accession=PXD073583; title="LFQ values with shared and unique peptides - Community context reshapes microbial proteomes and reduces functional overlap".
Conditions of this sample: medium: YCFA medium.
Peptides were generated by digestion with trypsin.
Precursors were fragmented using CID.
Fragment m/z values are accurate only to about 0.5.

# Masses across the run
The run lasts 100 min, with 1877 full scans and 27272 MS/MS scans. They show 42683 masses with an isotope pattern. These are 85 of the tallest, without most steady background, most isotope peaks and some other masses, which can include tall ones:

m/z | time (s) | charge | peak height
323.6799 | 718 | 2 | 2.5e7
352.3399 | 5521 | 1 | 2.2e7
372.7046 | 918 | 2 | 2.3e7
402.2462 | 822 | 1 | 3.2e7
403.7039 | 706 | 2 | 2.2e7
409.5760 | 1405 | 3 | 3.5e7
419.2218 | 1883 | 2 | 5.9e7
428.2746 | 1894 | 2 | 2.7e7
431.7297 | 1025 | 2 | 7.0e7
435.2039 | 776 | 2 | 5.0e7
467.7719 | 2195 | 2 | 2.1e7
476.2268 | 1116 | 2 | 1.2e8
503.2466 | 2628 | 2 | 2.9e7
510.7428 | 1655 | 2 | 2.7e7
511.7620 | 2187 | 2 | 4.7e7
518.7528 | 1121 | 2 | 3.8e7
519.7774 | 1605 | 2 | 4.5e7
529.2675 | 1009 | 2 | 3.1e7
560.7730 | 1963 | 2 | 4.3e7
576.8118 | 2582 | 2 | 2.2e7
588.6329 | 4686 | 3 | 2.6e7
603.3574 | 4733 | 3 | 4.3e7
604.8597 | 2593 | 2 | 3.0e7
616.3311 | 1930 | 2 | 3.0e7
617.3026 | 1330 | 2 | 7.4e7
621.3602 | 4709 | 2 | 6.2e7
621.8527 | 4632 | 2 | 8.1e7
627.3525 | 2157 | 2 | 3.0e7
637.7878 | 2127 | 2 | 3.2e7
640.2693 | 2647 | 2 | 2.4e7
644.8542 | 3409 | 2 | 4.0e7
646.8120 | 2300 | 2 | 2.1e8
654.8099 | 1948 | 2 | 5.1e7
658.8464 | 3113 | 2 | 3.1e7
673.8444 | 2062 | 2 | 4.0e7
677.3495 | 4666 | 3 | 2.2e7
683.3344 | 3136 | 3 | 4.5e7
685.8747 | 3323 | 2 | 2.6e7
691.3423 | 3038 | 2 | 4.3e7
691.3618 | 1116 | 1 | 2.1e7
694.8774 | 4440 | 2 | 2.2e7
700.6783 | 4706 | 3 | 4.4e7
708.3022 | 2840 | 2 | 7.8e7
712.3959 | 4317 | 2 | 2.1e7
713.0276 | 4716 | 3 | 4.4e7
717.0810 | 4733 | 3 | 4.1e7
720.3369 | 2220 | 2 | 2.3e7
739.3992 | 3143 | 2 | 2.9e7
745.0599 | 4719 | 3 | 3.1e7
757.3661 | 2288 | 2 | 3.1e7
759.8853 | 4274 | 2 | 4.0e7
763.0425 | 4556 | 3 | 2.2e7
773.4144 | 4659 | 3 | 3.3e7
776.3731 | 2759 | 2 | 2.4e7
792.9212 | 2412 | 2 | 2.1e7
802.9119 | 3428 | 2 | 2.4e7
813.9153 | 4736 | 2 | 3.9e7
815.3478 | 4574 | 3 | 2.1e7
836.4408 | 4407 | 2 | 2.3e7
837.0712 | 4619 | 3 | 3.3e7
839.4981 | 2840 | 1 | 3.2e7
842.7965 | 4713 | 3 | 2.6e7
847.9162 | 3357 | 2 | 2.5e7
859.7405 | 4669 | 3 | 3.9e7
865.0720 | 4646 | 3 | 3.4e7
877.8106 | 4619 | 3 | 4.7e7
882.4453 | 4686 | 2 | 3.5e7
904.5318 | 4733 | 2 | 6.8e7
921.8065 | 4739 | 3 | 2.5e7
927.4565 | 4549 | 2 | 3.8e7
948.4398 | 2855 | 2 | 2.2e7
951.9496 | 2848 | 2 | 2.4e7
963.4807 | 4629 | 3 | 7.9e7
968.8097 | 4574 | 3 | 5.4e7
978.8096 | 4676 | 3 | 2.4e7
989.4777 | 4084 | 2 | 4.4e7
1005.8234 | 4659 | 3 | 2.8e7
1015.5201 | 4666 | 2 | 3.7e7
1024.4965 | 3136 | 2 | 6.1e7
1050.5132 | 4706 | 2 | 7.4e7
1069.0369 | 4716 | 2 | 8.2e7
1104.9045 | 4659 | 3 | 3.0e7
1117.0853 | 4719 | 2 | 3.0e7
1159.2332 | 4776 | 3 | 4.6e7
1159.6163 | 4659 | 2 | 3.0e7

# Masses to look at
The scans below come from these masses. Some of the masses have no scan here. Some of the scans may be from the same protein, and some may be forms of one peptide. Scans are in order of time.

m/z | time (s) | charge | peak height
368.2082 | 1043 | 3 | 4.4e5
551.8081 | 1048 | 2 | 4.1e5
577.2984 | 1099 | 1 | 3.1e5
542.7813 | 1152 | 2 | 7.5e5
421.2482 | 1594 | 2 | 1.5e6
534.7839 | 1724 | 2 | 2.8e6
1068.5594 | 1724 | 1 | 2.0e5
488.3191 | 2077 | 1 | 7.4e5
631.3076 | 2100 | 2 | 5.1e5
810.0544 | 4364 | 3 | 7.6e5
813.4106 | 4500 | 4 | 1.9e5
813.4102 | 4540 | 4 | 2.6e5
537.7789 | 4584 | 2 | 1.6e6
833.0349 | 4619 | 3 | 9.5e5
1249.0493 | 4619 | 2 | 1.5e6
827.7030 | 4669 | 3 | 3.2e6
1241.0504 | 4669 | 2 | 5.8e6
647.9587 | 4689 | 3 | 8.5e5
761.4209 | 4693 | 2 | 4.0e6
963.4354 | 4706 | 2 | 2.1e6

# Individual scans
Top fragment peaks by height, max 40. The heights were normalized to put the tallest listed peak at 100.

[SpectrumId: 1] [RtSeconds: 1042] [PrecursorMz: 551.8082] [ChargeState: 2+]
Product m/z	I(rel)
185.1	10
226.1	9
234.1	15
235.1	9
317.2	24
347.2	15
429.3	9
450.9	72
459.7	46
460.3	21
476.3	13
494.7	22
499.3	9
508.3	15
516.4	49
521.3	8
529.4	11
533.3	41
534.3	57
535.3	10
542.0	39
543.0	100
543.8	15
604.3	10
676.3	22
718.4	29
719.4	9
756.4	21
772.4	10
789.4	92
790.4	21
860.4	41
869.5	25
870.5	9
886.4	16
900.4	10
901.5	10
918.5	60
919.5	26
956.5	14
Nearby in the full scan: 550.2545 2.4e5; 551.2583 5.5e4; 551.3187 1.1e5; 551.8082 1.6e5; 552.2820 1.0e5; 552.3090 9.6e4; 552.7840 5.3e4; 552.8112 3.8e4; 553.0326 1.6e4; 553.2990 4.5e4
Top hit: ALEANKEISK
How sure: firm, 99%
Protein: Phosphoglucomutase (SAMN02745229_01555, A0A1M5YL40, Butyrivibrio fibrisolvens)
Fragment ions:
234.1,y2
347.2,y3
476.3,y4
604.3,y5
718.4,y6
789.4,y7
918.5,y8
459.7,y8^2
516.4,y9^2
185.1,b2
499.3,b5
756.4,b7
869.5,b8
956.5,b9
772.4,y7-NH3
901.5,y8-NH3
543.0,prec-H2O^2
719.4,y6 iso1
790.4,y7 iso1
870.5,b8 iso1
919.5,y8 iso1

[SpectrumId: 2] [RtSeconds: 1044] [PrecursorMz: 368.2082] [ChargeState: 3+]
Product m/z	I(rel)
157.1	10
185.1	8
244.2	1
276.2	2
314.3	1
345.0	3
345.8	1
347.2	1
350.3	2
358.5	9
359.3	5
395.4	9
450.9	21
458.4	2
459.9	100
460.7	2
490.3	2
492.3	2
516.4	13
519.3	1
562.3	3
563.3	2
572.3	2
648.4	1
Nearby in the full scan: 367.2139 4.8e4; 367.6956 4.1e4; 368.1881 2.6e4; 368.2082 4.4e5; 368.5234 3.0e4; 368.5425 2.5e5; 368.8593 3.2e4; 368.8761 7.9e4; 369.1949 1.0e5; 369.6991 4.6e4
The same neutral mass as scan 1, in a different charge state and at about the same time. Shared peaks include that scan's b2, y8^2 and y9^2.
Top hit: ALEANKEISK
How sure: firm, 99%
Protein: Phosphoglucomutase (SAMN02745229_01555, A0A1M5YL40, Butyrivibrio fibrisolvens)
Fragment ions:
395.4,y7^2
459.9,y8^2
516.4,y9^2
185.1,b2
458.4,y4-H2O
450.9,y8-H2O^2
157.1,a2

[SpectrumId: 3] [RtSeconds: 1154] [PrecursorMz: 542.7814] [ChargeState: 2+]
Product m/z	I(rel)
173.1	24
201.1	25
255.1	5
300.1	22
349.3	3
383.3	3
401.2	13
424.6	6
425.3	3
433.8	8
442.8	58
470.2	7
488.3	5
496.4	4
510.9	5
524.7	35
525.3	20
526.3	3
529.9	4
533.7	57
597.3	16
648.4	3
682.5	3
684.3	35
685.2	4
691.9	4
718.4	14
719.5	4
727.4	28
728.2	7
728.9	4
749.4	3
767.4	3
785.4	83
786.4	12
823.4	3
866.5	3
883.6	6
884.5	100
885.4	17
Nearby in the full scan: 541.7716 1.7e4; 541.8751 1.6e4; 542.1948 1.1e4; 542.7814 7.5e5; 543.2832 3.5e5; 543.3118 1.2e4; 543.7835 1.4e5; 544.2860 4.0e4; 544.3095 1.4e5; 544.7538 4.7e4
Top hit: SIVTSTM(ox)TTK
How sure: firm, 99%
Protein: Phosphoglucomutase (SAMN02745229_01555, A0A1M5YL40, Butyrivibrio fibrisolvens)
Fragment ions:
349.3,y3
496.4,y4
597.3,y5
684.3,y6
785.4,y7
884.5,y8
442.8,y8^2
201.1,b2
300.1,b3
401.2,b4
488.3,b5
767.4,y7-H2O
866.5,y8-H2O
433.8,y8-H2O^2
383.3,b4-H2O
470.2,b5-H2O
718.4,b7-H2O
173.1,a2
533.7,prec-H2O^2
685.2,y6 iso1
719.5,b7-H2O iso1
786.4,y7 iso1
885.4,y8 iso1

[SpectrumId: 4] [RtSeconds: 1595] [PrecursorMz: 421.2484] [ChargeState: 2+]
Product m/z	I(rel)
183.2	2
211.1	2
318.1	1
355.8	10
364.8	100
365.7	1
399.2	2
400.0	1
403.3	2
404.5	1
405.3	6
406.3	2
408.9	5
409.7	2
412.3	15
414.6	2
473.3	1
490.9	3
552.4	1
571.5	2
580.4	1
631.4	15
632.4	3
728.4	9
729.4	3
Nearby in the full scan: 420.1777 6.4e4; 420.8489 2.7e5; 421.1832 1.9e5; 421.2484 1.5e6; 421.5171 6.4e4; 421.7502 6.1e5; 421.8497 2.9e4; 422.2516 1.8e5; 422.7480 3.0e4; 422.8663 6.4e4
Top hit: IPGTNALR
How sure: good, 90%
Protein: Phosphoglucomutase (SAMN02745229_01555, A0A1M5YL40, Butyrivibrio fibrisolvens)
Fragment ions:
631.4,y6
728.4,y7
364.8,y7^2
211.1,b2
355.8,y7-H2O^2
412.3,prec-H2O^2
632.4,y6 iso1
729.4,y7 iso1

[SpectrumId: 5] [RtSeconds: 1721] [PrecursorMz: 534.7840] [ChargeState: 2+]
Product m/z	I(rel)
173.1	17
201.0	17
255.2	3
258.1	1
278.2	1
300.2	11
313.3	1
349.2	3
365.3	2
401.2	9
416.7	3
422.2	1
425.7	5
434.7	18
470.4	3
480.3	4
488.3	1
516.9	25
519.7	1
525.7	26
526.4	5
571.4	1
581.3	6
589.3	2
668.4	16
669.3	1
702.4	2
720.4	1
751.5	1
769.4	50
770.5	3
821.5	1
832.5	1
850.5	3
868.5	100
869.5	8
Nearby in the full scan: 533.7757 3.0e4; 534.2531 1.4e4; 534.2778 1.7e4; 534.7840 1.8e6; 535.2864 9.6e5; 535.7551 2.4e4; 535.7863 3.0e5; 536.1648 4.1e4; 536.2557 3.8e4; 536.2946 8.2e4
Against scan 3, the neutral mass is about 15.99 Da lighter. Recurring here: scan 3's b2, b3, b4 and y3. Shifted by that mass: scan 3's y4 to 480.3, y5 to 581.3, y6 to 668.4, y7 to 769.4, y8 to 868.5.
Top hit: SIVTSTMTTK
How sure: firm, 99%
Protein: Phosphoglucomutase (SAMN02745229_01555, A0A1M5YL40, Butyrivibrio fibrisolvens)
Fragment ions:
349.2,y3
480.3,y4
581.3,y5
668.4,y6
769.4,y7
868.5,y8
434.7,y8^2
201.0,b2
300.2,b3
401.2,b4
589.3,b6
720.4,b7
850.5,y8-H2O
425.7,y8-H2O^2
470.4,b5-H2O
702.4,b7-H2O
173.1,a2
525.7,prec-H2O^2
669.3,y6 iso1
770.5,y7 iso1
869.5,y8 iso1

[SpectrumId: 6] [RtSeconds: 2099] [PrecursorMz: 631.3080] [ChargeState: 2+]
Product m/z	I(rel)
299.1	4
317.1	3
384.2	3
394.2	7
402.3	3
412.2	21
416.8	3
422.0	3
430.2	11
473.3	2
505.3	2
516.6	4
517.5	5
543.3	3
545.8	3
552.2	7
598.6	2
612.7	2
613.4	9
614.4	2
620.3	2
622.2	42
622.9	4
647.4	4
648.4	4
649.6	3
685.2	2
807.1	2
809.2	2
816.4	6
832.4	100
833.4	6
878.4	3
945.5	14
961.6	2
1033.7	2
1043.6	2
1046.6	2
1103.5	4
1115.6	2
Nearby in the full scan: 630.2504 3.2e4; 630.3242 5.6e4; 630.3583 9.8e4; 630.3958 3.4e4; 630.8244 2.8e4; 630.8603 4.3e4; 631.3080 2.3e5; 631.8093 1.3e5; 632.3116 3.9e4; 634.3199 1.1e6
Top hit: SAGTLPDN(deam)GAMVK
How sure: firm, 98%
Protein: Phosphoglucomutase (SAMN02745229_01555, A0A1M5YL40, Butyrivibrio fibrisolvens)
Fragment ions:
505.3,y5
620.3,y6
832.4,y8
416.8,y8^2
945.5,y9
473.3,y9^2
1046.6,y10
1103.5,y11
317.1,b4
430.2,b5
1115.6,b12
299.1,b4-H2O
412.2,b5-H2O
402.3,a5
622.2,prec-H2O^2
833.4,y8 iso1

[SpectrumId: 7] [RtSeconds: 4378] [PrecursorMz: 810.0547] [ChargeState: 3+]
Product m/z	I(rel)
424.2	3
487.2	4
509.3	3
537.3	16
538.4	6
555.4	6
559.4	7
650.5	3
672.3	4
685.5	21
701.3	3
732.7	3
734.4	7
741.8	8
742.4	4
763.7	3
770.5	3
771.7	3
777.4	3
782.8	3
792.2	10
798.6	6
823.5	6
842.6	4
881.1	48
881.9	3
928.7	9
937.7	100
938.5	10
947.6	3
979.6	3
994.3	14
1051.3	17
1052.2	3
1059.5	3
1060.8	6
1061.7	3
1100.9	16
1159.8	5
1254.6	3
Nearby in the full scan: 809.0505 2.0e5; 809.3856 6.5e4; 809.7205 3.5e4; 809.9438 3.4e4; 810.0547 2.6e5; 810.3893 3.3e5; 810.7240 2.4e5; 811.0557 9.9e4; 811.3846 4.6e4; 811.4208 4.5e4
Top hit: EVVNIIDYLN(deam)GSEDIEHPENK
How sure: good, 90%
Protein: Phosphoglucomutase (SAMN02745229_01555, A0A1M5YL40, Butyrivibrio fibrisolvens)
Fragment ions:
487.2,y4
1254.6,y11
685.5,y12^2
741.8,y13^2
823.5,y14^2
881.1,y15^2
937.7,y16^2
994.3,y17^2
1051.3,y18^2
1100.9,y19^2
555.4,b5
1059.5,b9
424.2,b4-H2O
537.3,b5-H2O
650.5,b6-H2O
928.7,y16-H2O^2 or b8-H2O

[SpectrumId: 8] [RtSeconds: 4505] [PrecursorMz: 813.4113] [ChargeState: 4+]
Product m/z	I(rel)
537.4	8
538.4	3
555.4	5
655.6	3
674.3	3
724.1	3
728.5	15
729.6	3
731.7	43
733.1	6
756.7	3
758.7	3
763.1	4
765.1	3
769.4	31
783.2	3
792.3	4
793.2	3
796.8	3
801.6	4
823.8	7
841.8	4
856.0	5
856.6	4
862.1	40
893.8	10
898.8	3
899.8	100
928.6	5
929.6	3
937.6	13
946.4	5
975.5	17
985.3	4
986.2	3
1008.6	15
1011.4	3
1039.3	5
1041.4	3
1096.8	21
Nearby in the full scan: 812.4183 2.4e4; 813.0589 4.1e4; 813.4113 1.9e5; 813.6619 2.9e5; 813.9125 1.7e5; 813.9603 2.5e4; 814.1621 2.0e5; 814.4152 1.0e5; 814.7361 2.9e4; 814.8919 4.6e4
Top hit: EVVNIIDYLN(deam)GSEDIEHPENKIPGTNALR
How sure: fair, 75%
Other candidates: EVVNIIDYLNGSEDIEHPEN(deam)KIPGTNALR (speculative, 15%)
Protein: Phosphoglucomutase (SAMN02745229_01555, A0A1M5YL40, Butyrivibrio fibrisolvens)
Fragment ions (first sequence):
728.5,y7
1039.3,y19^2
1096.8,y20^2
731.7,y20^3
769.4,y21^3
862.1,y23^3
899.8,y24^3
937.6,y25^3
975.5,y26^3
1008.6,y27^3
555.4,b5
537.4,b5-H2O
928.6,b8-H2O
729.6,y7 iso1
929.6,b8-H2O iso1

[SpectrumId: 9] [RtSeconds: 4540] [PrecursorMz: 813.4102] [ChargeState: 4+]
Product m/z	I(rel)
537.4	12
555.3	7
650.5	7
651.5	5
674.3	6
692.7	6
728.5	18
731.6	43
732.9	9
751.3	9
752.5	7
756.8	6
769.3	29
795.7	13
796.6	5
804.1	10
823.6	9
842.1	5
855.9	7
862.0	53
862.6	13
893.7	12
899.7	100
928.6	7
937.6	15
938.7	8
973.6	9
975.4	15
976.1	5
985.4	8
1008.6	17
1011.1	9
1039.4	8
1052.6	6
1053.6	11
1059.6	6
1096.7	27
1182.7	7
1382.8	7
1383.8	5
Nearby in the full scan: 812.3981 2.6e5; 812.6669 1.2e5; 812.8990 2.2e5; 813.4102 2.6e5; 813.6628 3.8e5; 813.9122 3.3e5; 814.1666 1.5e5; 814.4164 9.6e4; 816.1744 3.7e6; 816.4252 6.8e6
Top hit: EVVNIIDYLN(deam)GSEDIEHPENKIPGTNALR
How sure: speculative, 35%
Other candidates: EVVNIIDYLNGSEDIEHPEN(deam)KIPGTNALR (speculative, 25%)
Protein: Phosphoglucomutase (SAMN02745229_01555, A0A1M5YL40, Butyrivibrio fibrisolvens), if the peptide is right
Fragment ions (first sequence):
728.5,y7
674.3,y18^3
1039.4,y19^2
1096.7,y20^2
731.6,y20^3
769.3,y21^3
862.0,y23^3
899.7,y24^3
975.4,y26^3
1008.6,y27^3
555.3,b5
1059.6,b9
804.1,b21^3
537.4,b5-H2O
650.5,b6-H2O
928.6,b8-H2O
823.6,y22^3 or y8-H2O

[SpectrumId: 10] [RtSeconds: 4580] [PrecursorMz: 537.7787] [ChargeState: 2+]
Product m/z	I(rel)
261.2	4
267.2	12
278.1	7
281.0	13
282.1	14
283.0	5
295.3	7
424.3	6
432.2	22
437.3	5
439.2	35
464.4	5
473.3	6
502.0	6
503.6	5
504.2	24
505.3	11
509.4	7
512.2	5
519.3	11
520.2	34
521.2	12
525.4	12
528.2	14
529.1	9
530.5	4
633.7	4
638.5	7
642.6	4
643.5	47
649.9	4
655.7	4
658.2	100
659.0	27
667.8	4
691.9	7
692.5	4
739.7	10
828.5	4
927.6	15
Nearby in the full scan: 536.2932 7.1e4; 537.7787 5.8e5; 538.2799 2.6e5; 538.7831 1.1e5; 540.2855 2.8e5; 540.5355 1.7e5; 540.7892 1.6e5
Top hit: AVMDIINAVE
How sure: tentative, 60%
Protein: Phosphoglucomutase (SAMN02745229_01555, A0A1M5YL40, Butyrivibrio fibrisolvens), if the peptide is right
Fragment ions:
432.2,y4
658.2,y6
530.5,b5
643.5,b6
828.5,b8
927.6,b9
528.2,y5-NH3
512.2,b5-H2O
659.0,y6 iso1

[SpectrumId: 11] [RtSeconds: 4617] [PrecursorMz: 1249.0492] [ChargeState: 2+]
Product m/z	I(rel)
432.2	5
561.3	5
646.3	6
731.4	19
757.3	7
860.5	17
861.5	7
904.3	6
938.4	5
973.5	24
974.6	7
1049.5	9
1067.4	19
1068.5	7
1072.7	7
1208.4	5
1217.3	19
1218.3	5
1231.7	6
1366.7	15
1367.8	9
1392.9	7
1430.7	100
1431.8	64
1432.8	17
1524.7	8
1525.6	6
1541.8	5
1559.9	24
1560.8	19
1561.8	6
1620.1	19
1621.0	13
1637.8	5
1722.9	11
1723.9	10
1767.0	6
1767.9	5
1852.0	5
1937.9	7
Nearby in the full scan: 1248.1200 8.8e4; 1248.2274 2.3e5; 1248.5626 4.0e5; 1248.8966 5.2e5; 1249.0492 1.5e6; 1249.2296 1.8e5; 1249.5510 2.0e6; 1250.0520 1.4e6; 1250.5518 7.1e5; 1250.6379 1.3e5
Top hit: YGFYDEYEPNM(ox)VLEGIEGAER
How sure: firm, 99%
Protein: Phosphoglucomutase (SAMN02745229_01555, A0A1M5YL40, Butyrivibrio fibrisolvens)
Fragment ions:
432.2,y4
561.3,y5
731.4,y7
860.5,y8
973.5,y9
1072.7,y10
1430.7,y13
1559.9,y14
1722.9,y15
1852.0,y16
646.3,b5
938.4,b7
1067.4,b8
1524.7,b12
1637.8,b13
1541.8,y14-H2O
757.3,b6-H2O
1049.5,b8-H2O
861.5,y8 iso1
974.6,y9 iso1
1068.5,b8 iso1
1431.8,y13 iso1
1525.6,b12 iso1
1560.8,y14 iso1
1723.9,y15 iso1

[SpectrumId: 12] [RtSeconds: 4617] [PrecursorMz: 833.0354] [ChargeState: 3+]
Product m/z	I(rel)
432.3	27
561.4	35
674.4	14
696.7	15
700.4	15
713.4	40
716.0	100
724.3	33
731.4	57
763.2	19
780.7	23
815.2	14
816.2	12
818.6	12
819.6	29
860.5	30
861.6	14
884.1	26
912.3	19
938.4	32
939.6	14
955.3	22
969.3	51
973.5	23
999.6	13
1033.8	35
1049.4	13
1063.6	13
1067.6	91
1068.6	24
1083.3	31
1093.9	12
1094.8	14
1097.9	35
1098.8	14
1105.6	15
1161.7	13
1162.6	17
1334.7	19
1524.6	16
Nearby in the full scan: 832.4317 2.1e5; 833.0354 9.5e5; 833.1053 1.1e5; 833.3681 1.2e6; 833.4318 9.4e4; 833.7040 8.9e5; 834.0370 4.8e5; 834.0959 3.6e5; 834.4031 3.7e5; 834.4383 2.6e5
Same neutral mass as scan 11, at another charge and at about the same time. The peaks in common include scan 11's b7, b8, b12, y4, y5, y7, y8 and y9.
Top hit: YGFYDEYEPNM(ox)VLEGIEGAER
How sure: good, 90%
Protein: Phosphoglucomutase (SAMN02745229_01555, A0A1M5YL40, Butyrivibrio fibrisolvens)
Fragment ions:
432.3,y4
561.4,y5
674.4,y6
731.4,y7
860.5,y8
973.5,y9
716.0,y13^2
780.7,y14^2
938.4,b7
1067.6,b8
713.4,b11^2
1524.6,b12
763.2,b12^2
819.6,b13^2
884.1,b14^2
912.3,b15^2
969.3,b16^2
1033.8,b17^2
1097.9,b19^2
1049.4,b8-H2O
861.6,y8 iso1
939.6,b7 iso1
1068.6,b8 iso1

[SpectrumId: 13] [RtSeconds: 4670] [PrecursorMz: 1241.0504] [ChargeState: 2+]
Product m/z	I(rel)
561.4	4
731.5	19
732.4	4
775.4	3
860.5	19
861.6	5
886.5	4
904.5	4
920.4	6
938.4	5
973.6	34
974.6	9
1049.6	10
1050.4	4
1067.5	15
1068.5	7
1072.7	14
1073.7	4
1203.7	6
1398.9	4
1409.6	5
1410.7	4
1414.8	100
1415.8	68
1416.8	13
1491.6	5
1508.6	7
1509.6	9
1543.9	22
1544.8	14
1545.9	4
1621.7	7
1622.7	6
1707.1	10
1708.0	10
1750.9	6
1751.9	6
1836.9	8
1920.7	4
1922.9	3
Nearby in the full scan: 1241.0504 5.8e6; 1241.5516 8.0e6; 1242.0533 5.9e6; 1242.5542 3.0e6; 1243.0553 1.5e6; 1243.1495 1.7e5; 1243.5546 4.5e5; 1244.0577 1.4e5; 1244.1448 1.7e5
Compared with scan 11, this peptide measures about 16.00 Da lighter. Recurring here: that scan's b7, b8, y5, y7, y8, y9 and y10. Shifted by that mass: that scan's b12 to 1508.6, b13 to 1621.7, y13 to 1414.8, y14 to 1543.9, y15 to 1707.1.
Top hit: YGFYDEYEPNMVLEGIEGAER
How sure: good, 90%
Protein: Phosphoglucomutase (SAMN02745229_01555, A0A1M5YL40, Butyrivibrio fibrisolvens)
Fragment ions:
561.4,y5
731.5,y7
860.5,y8
973.6,y9
1072.7,y10
1203.7,y11
1414.8,y13
1543.9,y14
1707.1,y15
775.4,b6
938.4,b7
1067.5,b8
1409.6,b11
1508.6,b12
1621.7,b13
1750.9,b14
920.4,b7-H2O
1049.6,b8-H2O
1491.6,b12-NH3
732.4,y7 iso1
861.6,y8 iso1
974.6,y9 iso1
1050.4,b8-H2O iso1
1068.5,b8 iso1
1073.7,y10 iso1
1410.7,b11 iso1
1415.8,y13 iso1
1544.8,y14 iso1
1622.7,b13 iso1
1708.0,y15 iso1
1751.9,b14 iso1

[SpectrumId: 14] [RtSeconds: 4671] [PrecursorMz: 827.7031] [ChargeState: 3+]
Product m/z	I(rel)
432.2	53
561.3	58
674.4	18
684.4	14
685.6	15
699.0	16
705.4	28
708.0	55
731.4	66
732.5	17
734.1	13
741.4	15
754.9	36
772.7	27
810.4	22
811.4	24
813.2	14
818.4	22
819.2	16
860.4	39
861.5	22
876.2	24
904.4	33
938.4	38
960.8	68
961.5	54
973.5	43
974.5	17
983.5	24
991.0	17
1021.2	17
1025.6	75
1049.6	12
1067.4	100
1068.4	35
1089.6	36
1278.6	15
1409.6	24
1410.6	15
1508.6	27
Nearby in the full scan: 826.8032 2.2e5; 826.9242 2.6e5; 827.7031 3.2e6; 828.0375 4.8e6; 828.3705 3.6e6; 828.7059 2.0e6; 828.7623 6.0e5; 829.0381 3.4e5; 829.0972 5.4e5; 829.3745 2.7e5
The same neutral mass as scan 13, in a different charge state and at about the same time. The peaks in common include scan 13's b7, b8, b11, b12, y5, y7, y8 and y9.
Top hit: YGFYDEYEPNMVLEGIEGAER
How sure: firm, 99%
Protein: Phosphoglucomutase (SAMN02745229_01555, A0A1M5YL40, Butyrivibrio fibrisolvens)
Fragment ions:
432.2,y4
561.3,y5
674.4,y6
731.4,y7
860.4,y8
973.5,y9
708.0,y13^2
772.7,y14^2
938.4,b7
1067.4,b8
1278.6,b10
1409.6,b11
705.4,b11^2
1508.6,b12
754.9,b12^2
811.4,b13^2
876.2,b14^2
904.4,b15^2
960.8,b16^2
1025.6,b17^2
1089.6,b19^2
699.0,y13-H2O^2
732.5,y7 iso1
861.5,y8 iso1
974.5,y9 iso1
1068.4,b8 iso1
1410.6,b11 iso1

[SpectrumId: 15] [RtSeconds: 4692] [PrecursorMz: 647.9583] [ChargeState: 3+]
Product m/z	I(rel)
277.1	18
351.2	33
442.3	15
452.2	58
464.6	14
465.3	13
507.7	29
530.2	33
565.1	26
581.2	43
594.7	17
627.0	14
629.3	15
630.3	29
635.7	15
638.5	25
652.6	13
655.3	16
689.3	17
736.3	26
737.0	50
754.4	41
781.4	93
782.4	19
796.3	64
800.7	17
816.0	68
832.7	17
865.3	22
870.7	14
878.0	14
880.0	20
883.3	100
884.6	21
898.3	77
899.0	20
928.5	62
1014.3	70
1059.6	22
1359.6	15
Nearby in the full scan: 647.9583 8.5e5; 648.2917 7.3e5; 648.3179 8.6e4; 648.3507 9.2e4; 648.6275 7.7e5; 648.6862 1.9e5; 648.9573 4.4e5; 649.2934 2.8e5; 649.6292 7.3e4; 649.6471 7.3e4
Top hit: M(ox)AESYGVEMFESLTGFK
How sure: firm, 99%
Protein: Phosphoglucomutase (SAMN02745229_01555, A0A1M5YL40, Butyrivibrio fibrisolvens)
Fragment ions:
351.2,y3
452.2,y4
652.6,y6
781.4,y7
928.5,y8
464.6,y8^2
1059.6,y9
530.2,y9^2
594.7,y10^2
655.3,b6
883.3,b8
442.3,b8^2
1014.3,b9
507.7,b9^2
581.2,b10^2
689.3,b12^2
796.3,b14^2
277.1,y2-NH3
736.3,b7-H2O
865.3,b8-H2O
737.0,b13-H2O^2
816.0,b15-H2O^2
754.4,y13^2 or b7
898.3,y16^2 or b16^2
782.4,y7 iso1

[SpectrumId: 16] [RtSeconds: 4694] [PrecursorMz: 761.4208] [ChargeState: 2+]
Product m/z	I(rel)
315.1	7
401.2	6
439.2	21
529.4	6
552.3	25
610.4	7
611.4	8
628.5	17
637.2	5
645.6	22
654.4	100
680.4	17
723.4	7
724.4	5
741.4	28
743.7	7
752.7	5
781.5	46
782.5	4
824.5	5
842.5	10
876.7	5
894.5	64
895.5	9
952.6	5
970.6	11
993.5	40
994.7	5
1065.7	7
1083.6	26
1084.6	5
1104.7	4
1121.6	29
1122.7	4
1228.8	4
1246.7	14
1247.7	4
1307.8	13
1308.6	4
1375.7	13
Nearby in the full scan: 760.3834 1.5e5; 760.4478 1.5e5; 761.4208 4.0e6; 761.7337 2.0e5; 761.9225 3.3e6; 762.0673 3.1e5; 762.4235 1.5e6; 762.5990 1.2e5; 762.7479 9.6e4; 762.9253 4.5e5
Top hit: TLWQVLTQLYEK
How sure: firm, 99%
Protein: Phosphoglucomutase (SAMN02745229_01555, A0A1M5YL40, Butyrivibrio fibrisolvens)
Fragment ions:
439.2,y3
552.3,y4
680.4,y5
781.5,y6
894.5,y7
993.5,y8
1121.6,y9
1307.8,y10
654.4,y10^2
401.2,b3
529.4,b4
628.5,b5
741.4,b6
842.5,b7
970.6,b8
1083.6,b9
1246.7,b10
1375.7,b11
1104.7,y9-NH3
645.6,y10-H2O^2
610.4,b5-H2O
611.4,b5-NH3
723.4,b6-H2O
824.5,b7-H2O
952.6,b8-H2O
1065.7,b9-H2O
1228.8,b10-H2O
752.7,prec-H2O^2
782.5,y6 iso1
895.5,y7 iso1
994.7,y8 iso1
1084.6,b9 iso1
1122.7,y9 iso1
1247.7,b10 iso1
1308.6,y10 iso1

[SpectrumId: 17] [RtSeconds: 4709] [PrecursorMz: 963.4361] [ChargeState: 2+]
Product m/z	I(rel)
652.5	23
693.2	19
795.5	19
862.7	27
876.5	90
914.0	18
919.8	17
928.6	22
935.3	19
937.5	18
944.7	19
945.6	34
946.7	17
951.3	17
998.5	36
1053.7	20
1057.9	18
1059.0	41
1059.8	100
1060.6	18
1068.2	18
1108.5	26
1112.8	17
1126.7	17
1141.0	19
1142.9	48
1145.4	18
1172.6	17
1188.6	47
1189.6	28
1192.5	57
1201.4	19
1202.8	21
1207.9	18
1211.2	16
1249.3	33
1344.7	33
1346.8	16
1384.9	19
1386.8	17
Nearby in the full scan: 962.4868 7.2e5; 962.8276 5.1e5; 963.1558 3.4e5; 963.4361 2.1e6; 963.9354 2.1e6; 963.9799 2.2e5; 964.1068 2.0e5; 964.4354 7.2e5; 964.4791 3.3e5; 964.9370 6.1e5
Against scan 15, the neutral mass is about 16.00 Da lighter. The peaks in common include that scan's y6, y8 and y9. Shifted by that mass: that scan's b9 to 998.5.
Top hit: MAESYGVEMFESLTGFK
How sure: good, 90%
Protein: Phosphoglucomutase (SAMN02745229_01555, A0A1M5YL40, Butyrivibrio fibrisolvens)
Fragment ions:
652.5,y6
928.6,y8
1059.8,y9
1188.6,y10
1344.7,y12
862.7,y15^2
998.5,b9
1145.4,b10
1060.6,y9 iso1
1189.6,y10 iso1

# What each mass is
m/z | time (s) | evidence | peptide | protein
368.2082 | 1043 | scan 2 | ALEANKEISK | Phosphoglucomutase (A0A1M5YL40)
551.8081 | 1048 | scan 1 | ALEANKEISK | Phosphoglucomutase (A0A1M5YL40)
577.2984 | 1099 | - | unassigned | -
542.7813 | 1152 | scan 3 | SIVTSTM(ox)TTK | Phosphoglucomutase (A0A1M5YL40)
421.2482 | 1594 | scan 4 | IPGTNALR | Phosphoglucomutase (A0A1M5YL40)
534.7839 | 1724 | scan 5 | SIVTSTMTTK | Phosphoglucomutase (A0A1M5YL40)
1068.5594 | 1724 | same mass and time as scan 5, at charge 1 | SIVTSTMTTK | Phosphoglucomutase (A0A1M5YL40)
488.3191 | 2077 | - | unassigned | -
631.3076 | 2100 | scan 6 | SAGTLPDN(deam)GAMVK | Phosphoglucomutase (A0A1M5YL40)
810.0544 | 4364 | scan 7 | EVVNIIDYLN(deam)GSEDIEHPENK | Phosphoglucomutase (A0A1M5YL40)
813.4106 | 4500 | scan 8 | EVVNIIDYLN(deam)GSEDIEHPENKIPGTNALR (site uncertain) | Phosphoglucomutase (A0A1M5YL40)
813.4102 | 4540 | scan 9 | EVVNIIDYLN(deam)GSEDIEHPENKIPGTNALR (only a guess) | Phosphoglucomutase (A0A1M5YL40), if the peptide is right
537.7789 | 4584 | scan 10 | AVMDIINAVE (uncertain) | Phosphoglucomutase (A0A1M5YL40), if the peptide is right
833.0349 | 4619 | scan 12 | YGFYDEYEPNM(ox)VLEGIEGAER | Phosphoglucomutase (A0A1M5YL40)
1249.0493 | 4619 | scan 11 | YGFYDEYEPNM(ox)VLEGIEGAER | Phosphoglucomutase (A0A1M5YL40)
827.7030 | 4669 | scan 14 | YGFYDEYEPNMVLEGIEGAER | Phosphoglucomutase (A0A1M5YL40)
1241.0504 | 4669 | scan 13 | YGFYDEYEPNMVLEGIEGAER | Phosphoglucomutase (A0A1M5YL40)
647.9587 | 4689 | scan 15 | M(ox)AESYGVEMFESLTGFK | Phosphoglucomutase (A0A1M5YL40)
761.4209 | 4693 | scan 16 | TLWQVLTQLYEK | Phosphoglucomutase (A0A1M5YL40)
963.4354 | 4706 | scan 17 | MAESYGVEMFESLTGFK | Phosphoglucomutase (A0A1M5YL40)

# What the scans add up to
- Scans 1, 2, 3, 4, 5, 6, 7, 8, 11, 12, 13, 14, 15, 16 and 17: 9 peptides of Phosphoglucomutase (SAMN02745229_01555, A0A1M5YL40, Butyrivibrio fibrisolvens). These scans cover residues 349-388, 445-477, 497-525 and 567-576 of its 586 residues. Scans 9 and 10 may belong here too.